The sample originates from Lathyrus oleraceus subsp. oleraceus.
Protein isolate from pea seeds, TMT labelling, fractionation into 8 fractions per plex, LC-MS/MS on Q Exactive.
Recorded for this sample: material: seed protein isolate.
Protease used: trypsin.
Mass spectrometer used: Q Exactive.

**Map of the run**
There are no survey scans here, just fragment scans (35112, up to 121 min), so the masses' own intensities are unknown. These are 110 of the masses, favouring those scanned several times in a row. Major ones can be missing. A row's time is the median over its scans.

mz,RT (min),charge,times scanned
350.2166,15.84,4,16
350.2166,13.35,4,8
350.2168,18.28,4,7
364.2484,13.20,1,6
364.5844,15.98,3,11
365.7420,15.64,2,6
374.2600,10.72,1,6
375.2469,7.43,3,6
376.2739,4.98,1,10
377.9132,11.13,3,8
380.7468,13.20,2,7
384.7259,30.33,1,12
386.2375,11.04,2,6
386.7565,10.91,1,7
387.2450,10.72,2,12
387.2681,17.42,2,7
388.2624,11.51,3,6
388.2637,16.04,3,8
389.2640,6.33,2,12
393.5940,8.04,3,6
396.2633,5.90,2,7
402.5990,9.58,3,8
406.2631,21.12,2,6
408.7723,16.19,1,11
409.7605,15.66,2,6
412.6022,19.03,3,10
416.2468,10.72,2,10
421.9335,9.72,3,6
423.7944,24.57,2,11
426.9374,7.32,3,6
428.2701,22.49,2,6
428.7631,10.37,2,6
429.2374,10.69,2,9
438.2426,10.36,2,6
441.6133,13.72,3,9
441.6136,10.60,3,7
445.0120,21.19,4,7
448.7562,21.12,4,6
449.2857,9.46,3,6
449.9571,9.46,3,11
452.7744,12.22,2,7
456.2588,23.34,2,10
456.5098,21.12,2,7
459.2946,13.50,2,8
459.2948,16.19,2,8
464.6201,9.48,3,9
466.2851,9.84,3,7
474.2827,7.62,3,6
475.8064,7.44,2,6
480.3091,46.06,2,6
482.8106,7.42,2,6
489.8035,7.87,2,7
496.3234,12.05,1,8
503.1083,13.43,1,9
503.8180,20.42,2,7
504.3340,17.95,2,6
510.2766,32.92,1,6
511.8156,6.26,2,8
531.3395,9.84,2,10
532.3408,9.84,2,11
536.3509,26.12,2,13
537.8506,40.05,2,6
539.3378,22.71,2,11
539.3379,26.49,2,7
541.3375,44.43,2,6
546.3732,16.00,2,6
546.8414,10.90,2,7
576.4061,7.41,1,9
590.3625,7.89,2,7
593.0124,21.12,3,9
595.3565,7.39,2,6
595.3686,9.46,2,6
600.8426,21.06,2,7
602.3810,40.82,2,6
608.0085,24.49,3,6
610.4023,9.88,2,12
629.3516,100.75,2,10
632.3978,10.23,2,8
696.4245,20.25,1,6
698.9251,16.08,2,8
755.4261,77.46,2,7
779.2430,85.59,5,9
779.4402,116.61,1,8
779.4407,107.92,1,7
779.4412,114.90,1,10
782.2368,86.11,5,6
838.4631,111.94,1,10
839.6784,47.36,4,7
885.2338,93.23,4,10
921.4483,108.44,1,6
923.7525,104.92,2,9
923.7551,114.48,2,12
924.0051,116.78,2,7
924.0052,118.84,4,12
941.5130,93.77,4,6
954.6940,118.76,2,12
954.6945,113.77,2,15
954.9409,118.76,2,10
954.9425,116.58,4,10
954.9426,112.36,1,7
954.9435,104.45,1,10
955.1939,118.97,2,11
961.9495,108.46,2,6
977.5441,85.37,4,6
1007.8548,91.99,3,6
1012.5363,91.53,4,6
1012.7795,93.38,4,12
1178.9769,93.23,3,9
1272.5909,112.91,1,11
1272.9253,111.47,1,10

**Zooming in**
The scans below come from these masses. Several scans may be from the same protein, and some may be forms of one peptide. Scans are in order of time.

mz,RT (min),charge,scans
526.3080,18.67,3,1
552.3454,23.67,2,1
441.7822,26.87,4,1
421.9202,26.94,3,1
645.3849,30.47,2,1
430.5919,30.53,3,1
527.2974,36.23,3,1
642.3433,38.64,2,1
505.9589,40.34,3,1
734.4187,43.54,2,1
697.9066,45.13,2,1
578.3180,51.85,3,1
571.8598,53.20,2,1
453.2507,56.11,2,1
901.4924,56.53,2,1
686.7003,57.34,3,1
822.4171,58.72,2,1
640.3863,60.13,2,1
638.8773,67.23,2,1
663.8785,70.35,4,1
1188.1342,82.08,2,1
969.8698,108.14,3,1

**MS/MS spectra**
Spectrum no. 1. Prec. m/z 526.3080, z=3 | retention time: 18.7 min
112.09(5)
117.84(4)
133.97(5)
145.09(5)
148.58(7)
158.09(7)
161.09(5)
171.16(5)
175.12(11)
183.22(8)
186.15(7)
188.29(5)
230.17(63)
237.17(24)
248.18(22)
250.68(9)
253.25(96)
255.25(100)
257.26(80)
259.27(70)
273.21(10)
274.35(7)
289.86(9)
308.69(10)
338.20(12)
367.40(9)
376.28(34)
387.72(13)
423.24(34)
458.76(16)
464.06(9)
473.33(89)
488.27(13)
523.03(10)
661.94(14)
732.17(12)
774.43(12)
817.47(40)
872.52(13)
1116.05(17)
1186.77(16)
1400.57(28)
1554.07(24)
Hits:
#1 [TMT6plex]-RTESAAASTPK[TMT6plex] 0.99
From: a variant or close relative of Histone H2A.1 (P25470)
Fragment matches: imm R-NH3 (112.09) | intact tag (230.17) | y2^2 (237.17) | b3^2 (308.69) | y1 (376.28) | b5^2 (387.72) | b6^2 (423.24) | b7^2 (458.76) | y2 (473.33) | b5 (774.43)

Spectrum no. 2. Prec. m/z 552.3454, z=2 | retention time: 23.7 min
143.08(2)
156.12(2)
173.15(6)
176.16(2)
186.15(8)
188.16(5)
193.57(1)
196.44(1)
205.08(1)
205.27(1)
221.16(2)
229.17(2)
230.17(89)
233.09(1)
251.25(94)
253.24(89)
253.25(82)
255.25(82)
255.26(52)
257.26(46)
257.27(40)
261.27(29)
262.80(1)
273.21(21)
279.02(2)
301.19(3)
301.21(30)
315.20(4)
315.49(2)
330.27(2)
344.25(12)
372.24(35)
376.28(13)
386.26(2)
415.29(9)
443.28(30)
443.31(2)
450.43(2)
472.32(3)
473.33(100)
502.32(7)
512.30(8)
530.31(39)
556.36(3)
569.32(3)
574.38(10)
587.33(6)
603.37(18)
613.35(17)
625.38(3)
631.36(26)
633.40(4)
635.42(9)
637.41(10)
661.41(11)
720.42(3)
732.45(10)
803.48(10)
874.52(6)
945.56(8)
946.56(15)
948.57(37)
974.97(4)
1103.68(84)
Compared with scan 1, the neutral mass is about 473.23 Da lighter. The peaks in common include that scan's y1 and y2. Shifted by that mass: that scan's b5 to 301.21 (b1 here).
Hits:
#1 [TMT6plex]-AAASTPK[TMT6plex] 0.99
From: Histone H2A.1 (P25470)
Fragment matches: intact tag (230.17) | a1 (273.21) | b1 (301.21) | a2 (344.25) | b2 (372.24) | y1 (376.28) | a3 (415.29) | b3 (443.28) | y2 (473.33) | a4 (502.32) | b4-H2O (512.30) | b4 (530.31) | y3-H2O (556.36) | y3 (574.38) | a5 (603.37) | b5-H2O (613.35) | b5 (631.36) | y4 (661.41) | y5 (732.45) | y6 (803.48) | parent (1103.68)

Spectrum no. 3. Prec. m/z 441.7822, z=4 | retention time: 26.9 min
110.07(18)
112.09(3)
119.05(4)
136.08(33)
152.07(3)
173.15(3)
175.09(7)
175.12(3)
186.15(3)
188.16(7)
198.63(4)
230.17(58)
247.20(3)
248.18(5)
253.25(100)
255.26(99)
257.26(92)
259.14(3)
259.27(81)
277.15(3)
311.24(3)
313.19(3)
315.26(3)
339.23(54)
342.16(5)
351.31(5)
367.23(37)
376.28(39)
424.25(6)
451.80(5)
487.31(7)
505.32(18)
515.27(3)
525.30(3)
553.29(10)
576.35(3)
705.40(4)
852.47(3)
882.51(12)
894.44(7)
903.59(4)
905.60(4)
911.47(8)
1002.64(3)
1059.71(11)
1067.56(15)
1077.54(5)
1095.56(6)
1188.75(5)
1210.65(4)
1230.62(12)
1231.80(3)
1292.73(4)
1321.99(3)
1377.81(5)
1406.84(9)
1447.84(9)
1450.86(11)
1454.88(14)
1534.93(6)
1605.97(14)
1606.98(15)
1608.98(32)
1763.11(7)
Hits:
#1 [TMT6plex]-K[TMT6plex]K[TMT6plex]DEAEK[TMT6plex] 0.85
#2 something unlisted 0.15
From: Chloroplast lumen common family protein (KIW84_031785, A0A9D5B0S9)
Fragment matches: intact tag (230.17) | y1 (376.28) | y2-H2O (487.31) | y2 (505.32) | y3 (576.35) | y4 (705.40) | b3 (1059.71) | b4 (1188.75)

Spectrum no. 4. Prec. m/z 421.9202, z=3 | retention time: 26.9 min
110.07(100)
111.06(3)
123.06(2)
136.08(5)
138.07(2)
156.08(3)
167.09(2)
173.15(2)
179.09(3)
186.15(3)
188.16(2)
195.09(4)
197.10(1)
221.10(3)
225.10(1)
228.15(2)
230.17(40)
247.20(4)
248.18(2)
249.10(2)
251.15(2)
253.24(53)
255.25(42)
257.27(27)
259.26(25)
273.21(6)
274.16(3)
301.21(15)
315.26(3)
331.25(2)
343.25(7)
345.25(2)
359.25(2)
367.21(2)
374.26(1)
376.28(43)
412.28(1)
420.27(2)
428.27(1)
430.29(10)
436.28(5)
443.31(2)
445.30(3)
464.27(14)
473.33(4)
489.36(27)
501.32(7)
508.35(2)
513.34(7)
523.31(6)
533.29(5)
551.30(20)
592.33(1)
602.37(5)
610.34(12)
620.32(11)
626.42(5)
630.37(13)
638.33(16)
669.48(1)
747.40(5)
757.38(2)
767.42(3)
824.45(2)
Hits:
#1 [TMT6plex]-AYSSHLK[TMT6plex] 0.99
From: Protein component of the small (40S) ribosomal subunit (KIW84_056181, A0A9D4WYM3)
Fragment matches: imm H (110.07) | imm Y (136.08) | int. SH-CO (197.10) | int. SH (225.10) | intact tag (230.17) | int. HL (251.15) | a1 (273.21) | b1 (301.21) | y1-NH3 (359.25) | y1 (376.28) | a2 (436.28) | b2 (464.27) | y2 (489.36) | a3 (523.31) | b3-H2O (533.29) | b3 (551.30) | a4 (610.34) | b4-H2O (620.32) | y3 (626.42) | b4 (638.33) | b5-H2O (757.38)

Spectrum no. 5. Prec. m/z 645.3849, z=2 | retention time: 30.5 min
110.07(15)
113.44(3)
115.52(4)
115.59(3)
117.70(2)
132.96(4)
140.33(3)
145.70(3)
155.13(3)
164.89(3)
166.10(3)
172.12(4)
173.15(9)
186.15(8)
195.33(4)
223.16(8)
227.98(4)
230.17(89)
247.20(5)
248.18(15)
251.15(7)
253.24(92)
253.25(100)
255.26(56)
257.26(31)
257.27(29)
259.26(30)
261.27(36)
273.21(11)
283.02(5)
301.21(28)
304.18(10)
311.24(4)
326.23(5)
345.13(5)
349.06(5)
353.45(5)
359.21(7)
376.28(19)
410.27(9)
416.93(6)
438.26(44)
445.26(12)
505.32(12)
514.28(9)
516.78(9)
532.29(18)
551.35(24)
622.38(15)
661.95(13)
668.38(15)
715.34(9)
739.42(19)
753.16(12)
Hits:
#1 [TMT6plex]-AHLAYEK[TMT6plex] 0.99
From: 60S ribosomal protein L13a-4 (KIW84_060131, A0A9D4VYT0)
Fragment matches: imm H (110.07) | intact tag (230.17) | a1 (273.21) | b1 (301.21) | y1 (376.28) | a2 (410.27) | b2 (438.26) | y2 (505.32) | b3 (551.35) | b4 (622.38) | y3 (668.38) | y4 (739.42)

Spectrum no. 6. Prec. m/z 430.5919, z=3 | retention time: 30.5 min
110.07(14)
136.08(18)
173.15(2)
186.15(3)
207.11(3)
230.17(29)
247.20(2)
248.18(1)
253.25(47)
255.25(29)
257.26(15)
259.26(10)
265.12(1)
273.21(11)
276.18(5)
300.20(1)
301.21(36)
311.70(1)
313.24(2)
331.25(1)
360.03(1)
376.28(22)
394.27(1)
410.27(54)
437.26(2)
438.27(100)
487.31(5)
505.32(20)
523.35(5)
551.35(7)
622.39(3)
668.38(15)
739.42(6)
The same neutral mass as scan 5, in a different charge state and at about the same time. The peaks in common include scan 5's b1, b2, b3, b4, y1, y2, y3 and y4.
Hits:
#1 [TMT6plex]-AHLAYEK[TMT6plex] 0.99
From: 60S ribosomal protein L13a-4 (KIW84_060131, A0A9D4VYT0)
Fragment matches: imm H (110.07) | imm Y (136.08) | intact tag (230.17) | a1 (273.21) | b3^2 (276.18) | b1 (301.21) | b4^2 (311.70) | y1 (376.28) | a2 (410.27) | b2 (438.27) | y2-H2O (487.31) | y2 (505.32) | a3 (523.35) | b3 (551.35) | b4 (622.39) | y3 (668.38) | y4 (739.42)

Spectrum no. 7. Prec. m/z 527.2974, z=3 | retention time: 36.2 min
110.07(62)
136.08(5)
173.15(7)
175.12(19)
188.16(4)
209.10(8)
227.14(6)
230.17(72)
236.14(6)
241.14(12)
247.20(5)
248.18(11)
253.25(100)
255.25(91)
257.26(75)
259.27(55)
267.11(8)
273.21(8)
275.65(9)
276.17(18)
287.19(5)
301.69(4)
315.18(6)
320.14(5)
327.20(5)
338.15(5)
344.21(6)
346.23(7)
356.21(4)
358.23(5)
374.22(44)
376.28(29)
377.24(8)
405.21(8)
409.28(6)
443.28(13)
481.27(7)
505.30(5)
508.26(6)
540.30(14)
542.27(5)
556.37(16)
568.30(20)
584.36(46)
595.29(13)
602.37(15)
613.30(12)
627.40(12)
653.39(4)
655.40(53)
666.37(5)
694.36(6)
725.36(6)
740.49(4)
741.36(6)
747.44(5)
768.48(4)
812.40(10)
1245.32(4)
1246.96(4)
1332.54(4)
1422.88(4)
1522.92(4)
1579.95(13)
Hits:
#1 [TMT6plex]-GSPLALAQAHETR 0.99
From: Porphobilinogen deaminase, chloroplastic (HEMC, Q43082)
Fragment matches: imm H (110.07) | y1 (175.12) | intact tag (230.17) | y2 (276.17) | b1 (287.19) | int. AHE-H2O (320.14) | int. AHE (338.15) | a2 (346.23) | b2-H2O (356.21) | b2 (374.22) | y3 (405.21) | a3 (443.28) | y4 (542.27) | a4 (556.37) | b4 (584.36) | y5-H2O (595.29) | y5 (613.30) | a5 (627.40) | b5 (655.40) | a6 (740.49) | y6 (741.36) | b6 (768.48) | y7 (812.40)

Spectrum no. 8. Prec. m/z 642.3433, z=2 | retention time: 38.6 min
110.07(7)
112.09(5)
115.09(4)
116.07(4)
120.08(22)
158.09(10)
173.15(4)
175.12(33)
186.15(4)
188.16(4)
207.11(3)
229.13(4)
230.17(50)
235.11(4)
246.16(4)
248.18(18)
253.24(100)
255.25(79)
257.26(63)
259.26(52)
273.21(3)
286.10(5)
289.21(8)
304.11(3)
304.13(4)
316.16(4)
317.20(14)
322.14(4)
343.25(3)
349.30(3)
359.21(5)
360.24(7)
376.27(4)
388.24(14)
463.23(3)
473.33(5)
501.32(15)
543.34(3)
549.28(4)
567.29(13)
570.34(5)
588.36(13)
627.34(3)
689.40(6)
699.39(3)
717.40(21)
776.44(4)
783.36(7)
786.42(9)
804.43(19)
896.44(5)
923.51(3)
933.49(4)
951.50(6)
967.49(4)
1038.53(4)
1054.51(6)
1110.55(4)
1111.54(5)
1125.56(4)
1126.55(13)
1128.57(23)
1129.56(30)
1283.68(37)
Hits:
#1 [TMT6plex]-SALSESFSAR 0.99
From: 2-hydroxyacyl-CoA lyase (KIW84_011343, A0A9D5BAV7)
Fragment matches: imm R-NH3 (112.09) | imm F (120.08) | y1-NH3 (158.09) | y1 (175.12) | y2-NH3 (229.13) | intact tag (230.17) | y2 (246.16) | int. SES-H2O (286.10) | a1 (289.21) | int. SES (304.11) | int. SFS-H2O (304.13) | y3-NH3 (316.16) | b1 (317.20) | int. SFS (322.14) | a2 (360.24) | b2 (388.24) | y4-NH3 (463.23) | a3 (473.33) | b3 (501.32) | y5-H2O (549.28) | y5 (567.29) | b4-H2O (570.34) | b4 (588.36) | a5 (689.40) | b5-H2O (699.39) | b5 (717.40) | a6 (776.44) | y7 (783.36) | b6-H2O (786.42) | b6 (804.43) | y8 (896.44) | a7 (923.51) | b7-H2O (933.49) | b7 (951.50) | y9 (967.49) | b8 (1038.53) | parent (1283.68)

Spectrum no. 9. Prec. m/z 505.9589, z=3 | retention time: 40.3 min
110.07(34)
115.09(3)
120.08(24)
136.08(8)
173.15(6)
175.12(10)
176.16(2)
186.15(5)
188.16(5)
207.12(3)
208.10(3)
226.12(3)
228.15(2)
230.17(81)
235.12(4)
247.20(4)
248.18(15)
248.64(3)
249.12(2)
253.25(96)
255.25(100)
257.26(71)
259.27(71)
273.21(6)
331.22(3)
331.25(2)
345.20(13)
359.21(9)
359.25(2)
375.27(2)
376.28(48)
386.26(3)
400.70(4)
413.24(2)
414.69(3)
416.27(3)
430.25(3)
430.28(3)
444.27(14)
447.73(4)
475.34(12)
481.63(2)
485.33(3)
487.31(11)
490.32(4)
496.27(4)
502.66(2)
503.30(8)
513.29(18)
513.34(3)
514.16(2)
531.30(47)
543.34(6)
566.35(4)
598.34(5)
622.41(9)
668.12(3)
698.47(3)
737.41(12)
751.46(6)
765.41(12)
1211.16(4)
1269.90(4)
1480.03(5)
Hits:
#1 [TMT6plex]-DVSPHEFVK[TMT6plex] 0.99
From: Protein component of the small (40S) ribosomal subunit (KIW84_056181, A0A9D4WYM3)
Fragment matches: imm H (110.07) | imm F (120.08) | intact tag (230.17) | b1 (345.20) | y1-NH3 (359.25) | y1 (376.28) | a2 (416.27) | b2 (444.27) | b6^2 (447.73) | y2 (475.34) | a3 (503.30) | b3-H2O (513.29) | b3 (531.30) | y3 (622.41) | a5 (737.41) | y4 (751.46) | b5 (765.41)

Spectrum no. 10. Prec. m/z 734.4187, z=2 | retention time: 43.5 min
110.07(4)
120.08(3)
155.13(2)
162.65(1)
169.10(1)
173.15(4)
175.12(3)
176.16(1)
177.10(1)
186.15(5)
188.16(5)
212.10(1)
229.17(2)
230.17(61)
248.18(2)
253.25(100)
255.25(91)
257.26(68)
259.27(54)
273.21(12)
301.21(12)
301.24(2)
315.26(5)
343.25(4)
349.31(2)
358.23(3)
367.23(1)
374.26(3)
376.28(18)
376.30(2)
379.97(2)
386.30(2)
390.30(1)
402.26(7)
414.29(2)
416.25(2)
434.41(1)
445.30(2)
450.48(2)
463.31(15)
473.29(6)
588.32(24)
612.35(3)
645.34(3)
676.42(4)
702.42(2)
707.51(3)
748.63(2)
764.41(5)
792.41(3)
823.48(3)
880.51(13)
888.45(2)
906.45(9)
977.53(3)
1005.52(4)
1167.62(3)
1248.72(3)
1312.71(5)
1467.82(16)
Hits:
#1 [TMT6plex]-ATADGFNVSK[TMT6plex] 0.99
From: glycerol kinase (KIW84_077009, A0A9D4VZA4)
Fragment matches: imm F (120.08) | intact tag (230.17) | a1 (273.21) | b1 (301.21) | a2 (374.26) | y1 (376.28) | b2 (402.26) | a3 (445.30) | y2 (463.31) | b3 (473.29) | b4 (588.32) | b5 (645.34) | y4 (676.42) | a6 (764.41) | b6 (792.41) | y5 (823.48) | y6 (880.51) | b7-H2O (888.45) | b7 (906.45) | y7-H2O (977.53) | b8 (1005.52) | y9 (1167.62) | parent (1467.82)

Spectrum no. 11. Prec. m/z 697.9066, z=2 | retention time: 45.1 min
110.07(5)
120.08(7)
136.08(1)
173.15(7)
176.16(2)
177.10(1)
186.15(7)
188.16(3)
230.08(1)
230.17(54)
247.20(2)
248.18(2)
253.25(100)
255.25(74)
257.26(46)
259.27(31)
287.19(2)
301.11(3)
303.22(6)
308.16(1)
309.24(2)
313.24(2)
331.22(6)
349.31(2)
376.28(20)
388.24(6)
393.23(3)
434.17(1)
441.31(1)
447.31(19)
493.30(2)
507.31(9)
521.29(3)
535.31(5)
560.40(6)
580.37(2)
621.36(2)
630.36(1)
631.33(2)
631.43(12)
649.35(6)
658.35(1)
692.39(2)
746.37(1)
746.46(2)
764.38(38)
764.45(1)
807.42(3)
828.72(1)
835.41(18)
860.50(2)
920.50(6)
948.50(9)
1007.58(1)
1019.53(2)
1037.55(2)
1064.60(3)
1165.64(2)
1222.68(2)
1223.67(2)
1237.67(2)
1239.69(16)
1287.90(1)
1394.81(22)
Hits:
#1 [TMT6plex]-TGFNDAIAK[TMT6plex] 0.99
From: Triose phosphate/phosphate translocator, chloroplastic (P21727)
Fragment matches: imm F (120.08) | intact tag (230.17) | int. NDA (301.11) | a1 (303.22) | b1 (331.22) | y1 (376.28) | b2 (388.24) | int. GFND (434.17) | y2 (447.31) | a3 (507.31) | b3 (535.31) | y3 (560.40) | a4 (621.36) | y4 (631.43) | b4 (649.35) | b5-H2O (746.37) | y5 (746.46) | b5 (764.38) | a6 (807.42) | b6 (835.41) | y6 (860.50) | a7 (920.50) | b7 (948.50) | b8 (1019.53) | y8 (1064.60) | parent (1394.81)

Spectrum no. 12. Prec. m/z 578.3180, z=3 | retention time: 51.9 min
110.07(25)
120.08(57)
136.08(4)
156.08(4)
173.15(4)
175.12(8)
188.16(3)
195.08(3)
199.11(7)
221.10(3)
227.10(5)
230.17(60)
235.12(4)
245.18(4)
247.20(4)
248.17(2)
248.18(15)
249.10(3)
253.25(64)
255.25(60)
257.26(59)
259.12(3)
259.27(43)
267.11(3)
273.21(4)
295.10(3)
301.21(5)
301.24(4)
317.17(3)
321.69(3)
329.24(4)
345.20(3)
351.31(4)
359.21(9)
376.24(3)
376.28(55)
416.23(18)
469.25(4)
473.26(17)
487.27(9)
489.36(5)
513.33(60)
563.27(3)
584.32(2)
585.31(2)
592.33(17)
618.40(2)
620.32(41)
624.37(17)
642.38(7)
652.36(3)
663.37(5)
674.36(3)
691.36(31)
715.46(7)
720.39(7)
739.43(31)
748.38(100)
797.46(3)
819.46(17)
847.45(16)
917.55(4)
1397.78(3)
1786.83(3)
Hits:
#1 [TMT6plex]-ADGFAGVFPEHK[TMT6plex] 0.99
From: Plasma membrane ATPase (KIW84_041738, A0A9D4X9E1)
Fragment matches: imm H (110.07) | imm F (120.08) | int. PE-CO (199.11) | int. PE (227.10) | intact tag (230.17) | int. EH-H2O (249.10) | int. EH (267.11) | a1 (273.21) | b1 (301.21) | y3^2 (321.69) | y1 (376.28) | b2 (416.23) | b3 (473.26) | y2 (513.33) | a4 (592.33) | b4 (620.32) | y3-H2O (624.37) | y3 (642.38) | a5 (663.37) | b5 (691.36) | a6 (720.39) | y4 (739.43) | b6 (748.38) | a7 (819.46) | b7 (847.45)

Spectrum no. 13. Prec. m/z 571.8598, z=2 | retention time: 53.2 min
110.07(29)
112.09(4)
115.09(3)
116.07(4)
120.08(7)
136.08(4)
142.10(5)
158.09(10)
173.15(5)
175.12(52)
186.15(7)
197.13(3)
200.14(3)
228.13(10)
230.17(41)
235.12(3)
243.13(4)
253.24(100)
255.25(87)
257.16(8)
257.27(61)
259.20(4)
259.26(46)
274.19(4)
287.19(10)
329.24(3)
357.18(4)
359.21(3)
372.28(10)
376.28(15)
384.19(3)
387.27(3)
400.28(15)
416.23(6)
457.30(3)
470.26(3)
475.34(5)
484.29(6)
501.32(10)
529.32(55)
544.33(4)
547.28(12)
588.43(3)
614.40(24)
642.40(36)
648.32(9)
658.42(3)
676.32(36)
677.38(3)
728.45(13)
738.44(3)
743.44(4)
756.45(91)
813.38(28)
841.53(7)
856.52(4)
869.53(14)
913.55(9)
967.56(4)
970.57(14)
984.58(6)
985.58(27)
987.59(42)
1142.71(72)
Hits:
#1 [TMT6plex]-GLELNIVR 0.99
From: Peroxisomal and mitochondrial division factor 2-like (KIW84_020424, A0A9D5B7B8)
Fragment matches: imm R-NH3 (112.09) | y1-NH3 (158.09) | y1 (175.12) | intact tag (230.17) | y2-NH3 (257.16) | a1 (259.20) | y2 (274.19) | b1 (287.19) | int. ELN (357.18) | a2 (372.28) | y3 (387.27) | b2 (400.28) | int. LELN (470.26) | y4-NH3 (484.29) | b3 (529.32) | y5 (614.40) | b4 (642.40) | a5 (728.45) | b5-H2O (738.44) | y6 (743.44) | b5 (756.45) | a6 (841.53) | y7 (856.52) | b6 (869.53) | parent (1142.71)

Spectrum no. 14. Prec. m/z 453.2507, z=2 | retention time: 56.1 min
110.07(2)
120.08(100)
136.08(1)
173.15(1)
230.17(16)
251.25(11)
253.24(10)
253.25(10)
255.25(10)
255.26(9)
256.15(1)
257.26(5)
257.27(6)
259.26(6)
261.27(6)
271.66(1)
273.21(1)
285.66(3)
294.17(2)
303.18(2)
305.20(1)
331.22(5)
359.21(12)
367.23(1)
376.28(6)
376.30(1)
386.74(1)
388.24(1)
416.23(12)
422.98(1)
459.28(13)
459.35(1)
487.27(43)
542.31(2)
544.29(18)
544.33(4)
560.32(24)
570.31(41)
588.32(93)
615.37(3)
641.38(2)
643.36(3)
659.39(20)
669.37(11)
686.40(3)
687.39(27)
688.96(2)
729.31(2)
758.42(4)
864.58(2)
Hits:
#1 [TMT6plex]-EGAGPRS as its M+3 isotope 0.85
#2 something unlisted 0.15
From: Chloroplast lumen common family protein (KIW84_031785, A0A9D5B0S9)
Fragment matches: intact tag (230.17) | a1 (331.22) | b1 (359.21) | a2 (388.24) | b2 (416.23) | a3 (459.28) | b3 (487.27) | b4 (544.29)

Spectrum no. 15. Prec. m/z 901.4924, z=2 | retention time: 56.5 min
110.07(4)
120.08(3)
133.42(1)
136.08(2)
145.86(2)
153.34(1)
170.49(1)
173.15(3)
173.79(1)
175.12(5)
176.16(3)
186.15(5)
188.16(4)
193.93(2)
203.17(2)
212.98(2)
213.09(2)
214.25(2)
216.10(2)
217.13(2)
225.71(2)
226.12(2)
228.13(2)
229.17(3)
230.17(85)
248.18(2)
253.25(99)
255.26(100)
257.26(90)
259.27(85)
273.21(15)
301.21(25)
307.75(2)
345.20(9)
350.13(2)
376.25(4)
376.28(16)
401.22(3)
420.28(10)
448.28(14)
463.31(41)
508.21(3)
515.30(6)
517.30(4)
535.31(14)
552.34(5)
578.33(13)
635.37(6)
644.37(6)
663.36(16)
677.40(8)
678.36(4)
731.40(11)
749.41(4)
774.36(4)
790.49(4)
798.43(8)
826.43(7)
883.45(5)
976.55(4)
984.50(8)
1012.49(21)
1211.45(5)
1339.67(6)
Hits:
#1 [TMT6plex]-AFSQYGEIVDSK[TMT6plex] 0.99
From: RRM domain-containing protein (KIW84_074274, A0A9D5A092)
Fragment matches: imm F (120.08) | imm Y (136.08) | intact tag (230.17) | a1 (273.21) | b1 (301.21) | y1 (376.28) | a2 (420.28) | b2 (448.28) | y2 (463.31) | b3-H2O (517.30) | b3 (535.31) | y3 (578.33) | a4 (635.37) | b4 (663.36) | y4 (677.40) | y5 (790.49) | a5 (798.43) | b5 (826.43) | b6 (883.45) | y7 (976.55) | a7 (984.50) | b7 (1012.49) | b10 (1339.67)

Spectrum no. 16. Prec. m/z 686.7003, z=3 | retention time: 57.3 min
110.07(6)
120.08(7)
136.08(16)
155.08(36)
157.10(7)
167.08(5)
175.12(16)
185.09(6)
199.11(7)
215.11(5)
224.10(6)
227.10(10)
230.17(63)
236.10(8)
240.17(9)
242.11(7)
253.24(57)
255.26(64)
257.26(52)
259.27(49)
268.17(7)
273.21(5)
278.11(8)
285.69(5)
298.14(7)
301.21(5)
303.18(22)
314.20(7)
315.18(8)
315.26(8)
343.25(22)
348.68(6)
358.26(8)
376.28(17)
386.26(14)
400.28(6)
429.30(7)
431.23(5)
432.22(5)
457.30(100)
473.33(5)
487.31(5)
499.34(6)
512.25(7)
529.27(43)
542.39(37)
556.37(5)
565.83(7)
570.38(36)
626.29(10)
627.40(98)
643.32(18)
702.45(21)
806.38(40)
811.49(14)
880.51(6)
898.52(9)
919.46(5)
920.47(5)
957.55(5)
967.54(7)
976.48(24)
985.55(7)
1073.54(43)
Hits:
#1 [TMT6plex]-LNIGPSSSPGIYNPEAGR 0.75
#2 something unlisted 0.25
Fragment matches: imm Y (136.08) | int. GP (155.08) | int. PS-CO (157.10) | int. PS-H2O (167.08) | y1 (175.12) | int. PS (185.09) | int. PE-CO (199.11) | y2-NH3 (215.11) | int. GPS-H2O (224.10) | int. PE (227.10) | intact tag (230.17) | int. GPS (242.11) | int. IGP (268.17) | int. YN (278.11) | int. PEA (298.14) | y3 (303.18) | a1 (315.26) | b1 (343.25) | a2 (429.30) | int. PGIY (431.23) | y4 (432.22) | b2 (457.30) | y5-NH3 (512.25) | y5 (529.27) | a3 (542.39) | b3 (570.38) | y6-NH3 (626.29) | b4 (627.40) | y6 (643.32) | y7 (806.38) | b6 (811.49) | b7-H2O (880.51) | b7 (898.52) | y8 (919.46) | a8 (957.55) | b8-H2O (967.54) | y9 (976.48) | b8 (985.55) | y10 (1073.54)

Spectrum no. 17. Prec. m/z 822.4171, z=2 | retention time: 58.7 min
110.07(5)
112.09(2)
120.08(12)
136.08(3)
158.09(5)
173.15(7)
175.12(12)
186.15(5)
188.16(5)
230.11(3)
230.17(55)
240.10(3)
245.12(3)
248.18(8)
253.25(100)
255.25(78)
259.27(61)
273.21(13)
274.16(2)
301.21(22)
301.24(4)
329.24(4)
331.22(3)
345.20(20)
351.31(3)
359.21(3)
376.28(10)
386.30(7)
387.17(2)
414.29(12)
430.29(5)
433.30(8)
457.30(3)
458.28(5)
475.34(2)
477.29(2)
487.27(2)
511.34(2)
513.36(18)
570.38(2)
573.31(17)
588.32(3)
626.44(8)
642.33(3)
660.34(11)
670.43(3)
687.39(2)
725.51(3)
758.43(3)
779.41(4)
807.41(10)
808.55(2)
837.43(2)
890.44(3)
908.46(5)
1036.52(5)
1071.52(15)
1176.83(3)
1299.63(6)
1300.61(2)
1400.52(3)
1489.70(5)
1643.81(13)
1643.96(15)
Hits:
#1 [TMT6plex]-DIDSFTQQFASR 0.99
From: NADH dehydrogenase [ubiquinone] iron-sulfur protein 2 (KIW84_054795, A0A9D4WYW1)
Fragment matches: imm R-NH3 (112.09) | imm F (120.08) | y1-NH3 (158.09) | y1 (175.12) | intact tag (230.17) | y2-NH3 (245.12) | b1 (345.20) | a2 (430.29) | b2 (458.28) | b3 (573.31) | b4-H2O (642.33) | b4 (660.34) | a5 (779.41) | b5 (807.41) | y7 (837.43) | b6-H2O (890.44) | b6 (908.46) | b7 (1036.52) | y9 (1071.52) | y11 (1299.63) | parent (1643.81)

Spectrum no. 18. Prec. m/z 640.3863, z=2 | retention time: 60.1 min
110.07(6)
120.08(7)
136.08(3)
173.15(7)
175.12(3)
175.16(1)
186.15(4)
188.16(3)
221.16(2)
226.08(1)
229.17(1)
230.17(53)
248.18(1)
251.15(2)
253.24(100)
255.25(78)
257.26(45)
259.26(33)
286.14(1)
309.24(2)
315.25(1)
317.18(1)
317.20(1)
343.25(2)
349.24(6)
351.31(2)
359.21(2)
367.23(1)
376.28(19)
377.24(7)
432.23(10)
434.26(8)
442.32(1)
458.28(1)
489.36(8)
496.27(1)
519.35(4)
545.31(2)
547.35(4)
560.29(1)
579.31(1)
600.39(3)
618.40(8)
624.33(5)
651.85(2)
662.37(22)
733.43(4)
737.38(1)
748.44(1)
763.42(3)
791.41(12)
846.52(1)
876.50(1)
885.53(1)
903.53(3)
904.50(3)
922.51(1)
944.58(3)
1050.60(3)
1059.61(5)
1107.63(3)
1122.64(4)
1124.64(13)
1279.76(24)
Hits:
#1 [TMT6plex]-FGLDELK[TMT6plex] 0.99
From: Glycolipid transfer protein 1 (KIW84_063634, A0A9D4WAK2)
Fragment matches: imm F (120.08) | intact tag (230.17) | int. GLD (286.14) | a1 (349.24) | y1 (376.28) | b1 (377.24) | b2 (434.26) | y2 (489.36) | a3 (519.35) | b3 (547.35) | y3-H2O (600.39) | y3 (618.40) | b4 (662.37) | y4 (733.43) | a5 (763.42) | b5 (791.41) | y5 (846.52) | a6 (876.50) | y6-H2O (885.53) | y6 (903.53) | b6 (904.50) | parent (1279.76)

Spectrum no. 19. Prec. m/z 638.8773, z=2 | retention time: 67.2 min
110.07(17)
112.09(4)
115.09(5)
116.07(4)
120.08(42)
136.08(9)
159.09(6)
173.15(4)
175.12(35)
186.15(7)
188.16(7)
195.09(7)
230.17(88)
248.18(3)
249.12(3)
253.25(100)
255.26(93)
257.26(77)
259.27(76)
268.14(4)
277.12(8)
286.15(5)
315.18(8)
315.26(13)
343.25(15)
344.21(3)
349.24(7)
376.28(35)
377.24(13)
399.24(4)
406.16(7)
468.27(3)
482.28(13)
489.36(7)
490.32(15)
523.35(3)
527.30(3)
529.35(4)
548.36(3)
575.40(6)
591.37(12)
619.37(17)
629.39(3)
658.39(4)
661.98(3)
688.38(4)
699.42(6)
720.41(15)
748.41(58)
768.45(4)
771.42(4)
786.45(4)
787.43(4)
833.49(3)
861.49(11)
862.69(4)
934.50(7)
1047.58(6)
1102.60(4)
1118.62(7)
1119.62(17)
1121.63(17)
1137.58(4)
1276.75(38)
Hits:
#1 [TMT6plex]-LFEEILQR 0.99
From: Chloroplast lumen common family protein (KIW84_031785, A0A9D5B0S9)
Fragment matches: imm R-NH3 (112.09) | imm F (120.08) | y1 (175.12) | intact tag (230.17) | y2-NH3 (286.15) | a1 (315.26) | b1 (343.25) | y3-NH3 (399.24) | int. FEE (406.16) | b2 (490.32) | y4 (529.35) | a3 (591.37) | b3 (619.37) | y5 (658.39) | a4 (720.41) | b4 (748.41) | y6 (787.43) | a5 (833.49) | b5 (861.49) | y7 (934.50) | parent (1276.75)

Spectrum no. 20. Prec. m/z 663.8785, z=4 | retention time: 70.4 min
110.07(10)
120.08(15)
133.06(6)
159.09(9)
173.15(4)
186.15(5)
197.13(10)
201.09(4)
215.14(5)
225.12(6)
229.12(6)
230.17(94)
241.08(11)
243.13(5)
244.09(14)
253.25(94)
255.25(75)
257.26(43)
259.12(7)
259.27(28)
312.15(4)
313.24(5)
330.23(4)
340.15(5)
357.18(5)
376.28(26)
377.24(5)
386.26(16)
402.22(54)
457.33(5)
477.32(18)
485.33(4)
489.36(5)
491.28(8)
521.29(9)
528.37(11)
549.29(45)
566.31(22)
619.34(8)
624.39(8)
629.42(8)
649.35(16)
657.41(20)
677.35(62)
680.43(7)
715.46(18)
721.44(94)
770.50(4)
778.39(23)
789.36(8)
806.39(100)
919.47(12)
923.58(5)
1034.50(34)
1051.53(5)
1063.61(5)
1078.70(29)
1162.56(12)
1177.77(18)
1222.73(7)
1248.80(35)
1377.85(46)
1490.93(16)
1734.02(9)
Hits:
#1 [TMT6plex]-GDFQELDQIEAVK[TMT6plex]PFTK[TMT6plex] 0.99
From: 2-hydroxyacyl-CoA lyase (KIW84_011343, A0A9D5BAV7)
Fragment matches: imm F (120.08) | int. EA (201.09) | int. EL-CO (215.14) | int. EL-H2O (225.12) | int. LD (229.12) | intact tag (230.17) | int. EL (243.13) | int. DQ (244.09) | int. LDQ (357.18) | y1 (376.28) | b2 (402.22) | int. VK[TMT6plex] (457.33) | y2 (477.32) | a3 (521.29) | int. AVK[TMT6plex] (528.37) | b3 (549.29) | y3 (624.39) | a4 (649.35) | int. EAVK[TMT6plex] (657.41) | b4 (677.35) | y8-H2O^2 (680.43) | y4 (721.44) | a5 (778.39) | b5-NH3 (789.36) | b5 (806.39) | b6 (919.47) | b7 (1034.50) | y5 (1078.70) | b8 (1162.56) | y6 (1177.77) | y7 (1248.80) | y8 (1377.85) | y9 (1490.93) | y11 (1734.02)

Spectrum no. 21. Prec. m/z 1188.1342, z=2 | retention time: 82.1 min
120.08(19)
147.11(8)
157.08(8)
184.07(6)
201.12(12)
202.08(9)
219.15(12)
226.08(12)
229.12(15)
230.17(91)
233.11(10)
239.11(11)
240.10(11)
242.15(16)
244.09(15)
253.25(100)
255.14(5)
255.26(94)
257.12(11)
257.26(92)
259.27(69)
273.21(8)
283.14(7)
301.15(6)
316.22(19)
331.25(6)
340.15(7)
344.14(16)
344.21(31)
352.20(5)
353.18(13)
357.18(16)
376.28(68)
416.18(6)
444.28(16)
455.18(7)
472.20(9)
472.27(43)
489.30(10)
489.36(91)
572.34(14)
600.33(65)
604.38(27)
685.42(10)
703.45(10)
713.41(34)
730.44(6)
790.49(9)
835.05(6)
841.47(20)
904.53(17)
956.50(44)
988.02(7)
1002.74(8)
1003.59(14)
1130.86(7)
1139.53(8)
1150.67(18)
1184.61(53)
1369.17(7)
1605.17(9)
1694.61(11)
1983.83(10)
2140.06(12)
Hits: not identified

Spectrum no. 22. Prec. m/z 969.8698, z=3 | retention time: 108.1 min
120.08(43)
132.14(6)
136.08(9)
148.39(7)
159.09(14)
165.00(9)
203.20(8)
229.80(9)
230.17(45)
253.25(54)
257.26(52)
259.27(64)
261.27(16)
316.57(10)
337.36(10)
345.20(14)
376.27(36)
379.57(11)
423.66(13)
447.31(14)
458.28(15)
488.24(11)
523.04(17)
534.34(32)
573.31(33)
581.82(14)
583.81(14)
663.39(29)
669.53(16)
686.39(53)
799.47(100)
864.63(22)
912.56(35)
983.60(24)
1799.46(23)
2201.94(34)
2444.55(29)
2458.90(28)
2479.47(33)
Hits:
#1 [TMT6plex]-DIDLLLASDDNFLLGTWLESAK[TMT6plex] 0.99
From: Alpha-N-acetylglucosaminidase (KIW84_055864, A0A9D4X1B3)
Fragment matches: imm F (120.08) | imm W (159.09) | intact tag (230.17) | b1 (345.20) | y1 (376.27) | y2 (447.31) | b2 (458.28) | y3 (534.34) | b3 (573.31) | y4 (663.39) | b4 (686.39) | b5 (799.47) | b6 (912.56) | b7 (983.60)

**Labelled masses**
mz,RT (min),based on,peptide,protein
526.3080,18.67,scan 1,[TMT6plex]-RTESAAASTPK[TMT6plex],a variant or close relative of Histone H2A.1 (P25470)
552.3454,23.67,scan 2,[TMT6plex]-AAASTPK[TMT6plex],Histone H2A.1 (P25470)
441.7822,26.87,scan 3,[TMT6plex]-K[TMT6plex]K[TMT6plex]DEAEK[TMT6plex],Chloroplast lumen common family protein (A0A9D5B0S9)
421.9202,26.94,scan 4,[TMT6plex]-AYSSHLK[TMT6plex],Protein component of the small (40S) ribosomal subunit (A0A9D4WYM3)
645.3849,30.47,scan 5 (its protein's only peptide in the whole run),[TMT6plex]-AHLAYEK[TMT6plex],60S ribosomal protein L13a-4 (A0A9D4VYT0) (rests on one peptide)
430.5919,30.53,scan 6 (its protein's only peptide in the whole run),[TMT6plex]-AHLAYEK[TMT6plex],60S ribosomal protein L13a-4 (A0A9D4VYT0) (rests on one peptide)
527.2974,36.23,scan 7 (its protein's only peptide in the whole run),[TMT6plex]-GSPLALAQAHETR,HEMC (rests on one peptide)
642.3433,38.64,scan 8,[TMT6plex]-SALSESFSAR,2-hydroxyacyl-CoA lyase (A0A9D5BAV7)
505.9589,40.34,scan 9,[TMT6plex]-DVSPHEFVK[TMT6plex],Protein component of the small (40S) ribosomal subunit (A0A9D4WYM3)
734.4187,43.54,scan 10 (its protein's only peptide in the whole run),[TMT6plex]-ATADGFNVSK[TMT6plex],glycerol kinase (A0A9D4VZA4) (rests on one peptide)
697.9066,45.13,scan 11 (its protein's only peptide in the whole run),[TMT6plex]-TGFNDAIAK[TMT6plex],"Triose phosphate/phosphate translocator, chloroplastic (P21727) (rests on one peptide)"
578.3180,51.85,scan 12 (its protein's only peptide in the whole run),[TMT6plex]-ADGFAGVFPEHK[TMT6plex],Plasma membrane ATPase (A0A9D4X9E1) (rests on one peptide)
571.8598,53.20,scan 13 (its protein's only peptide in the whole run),[TMT6plex]-GLELNIVR,Peroxisomal and mitochondrial division factor 2-like (A0A9D5B7B8) (rests on one peptide)
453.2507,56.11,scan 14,[TMT6plex]-EGAGPRS as its M+3 isotope,Chloroplast lumen common family protein (A0A9D5B0S9)
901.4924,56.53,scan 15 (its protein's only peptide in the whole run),[TMT6plex]-AFSQYGEIVDSK[TMT6plex],RRM domain-containing protein (A0A9D5A092) (rests on one peptide)
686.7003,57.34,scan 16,[TMT6plex]-LNIGPSSSPGIYNPEAGR (uncertain),-
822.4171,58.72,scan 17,[TMT6plex]-DIDSFTQQFASR,NADH dehydrogenase [ubiquinone] iron-sulfur protein 2 (A0A9D4WYW1)
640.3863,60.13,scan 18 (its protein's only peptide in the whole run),[TMT6plex]-FGLDELK[TMT6plex],Glycolipid transfer protein 1 (A0A9D4WAK2) (rests on one peptide)
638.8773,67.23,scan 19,[TMT6plex]-LFEEILQR,Chloroplast lumen common family protein (A0A9D5B0S9)
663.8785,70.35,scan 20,[TMT6plex]-GDFQELDQIEAVK[TMT6plex]PFTK[TMT6plex],2-hydroxyacyl-CoA lyase (A0A9D5BAV7)
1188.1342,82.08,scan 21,unknown,-
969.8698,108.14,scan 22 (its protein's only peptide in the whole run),[TMT6plex]-DIDLLLASDDNFLLGTWLESAK[TMT6plex],Alpha-N-acetylglucosaminidase (A0A9D4X1B3) (rests on one peptide)

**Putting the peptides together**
- Scans 1 and 2: 2 peptides of Histone H2A.1 (P25470) or of its close relatives.
- Scans 3, 14 and 19: 3 peptides of Chloroplast lumen common family protein (KIW84_031785, A0A9D5B0S9). These scans cover residues 201-208, 309-315 and 351-357 of its 357 residues.
- Scans 4 and 9: 2 peptides of Protein component of the small (40S) ribosomal subunit (KIW84_056181, A0A9D4WYM3). These scans cover residues 9-24 of its 143 residues.
- Scans 8 and 20: 2 peptides of 2-hydroxyacyl-CoA lyase (KIW84_011343, A0A9D5BAV7). These scans cover residues 113-129 and 538-547 of its 571 residues.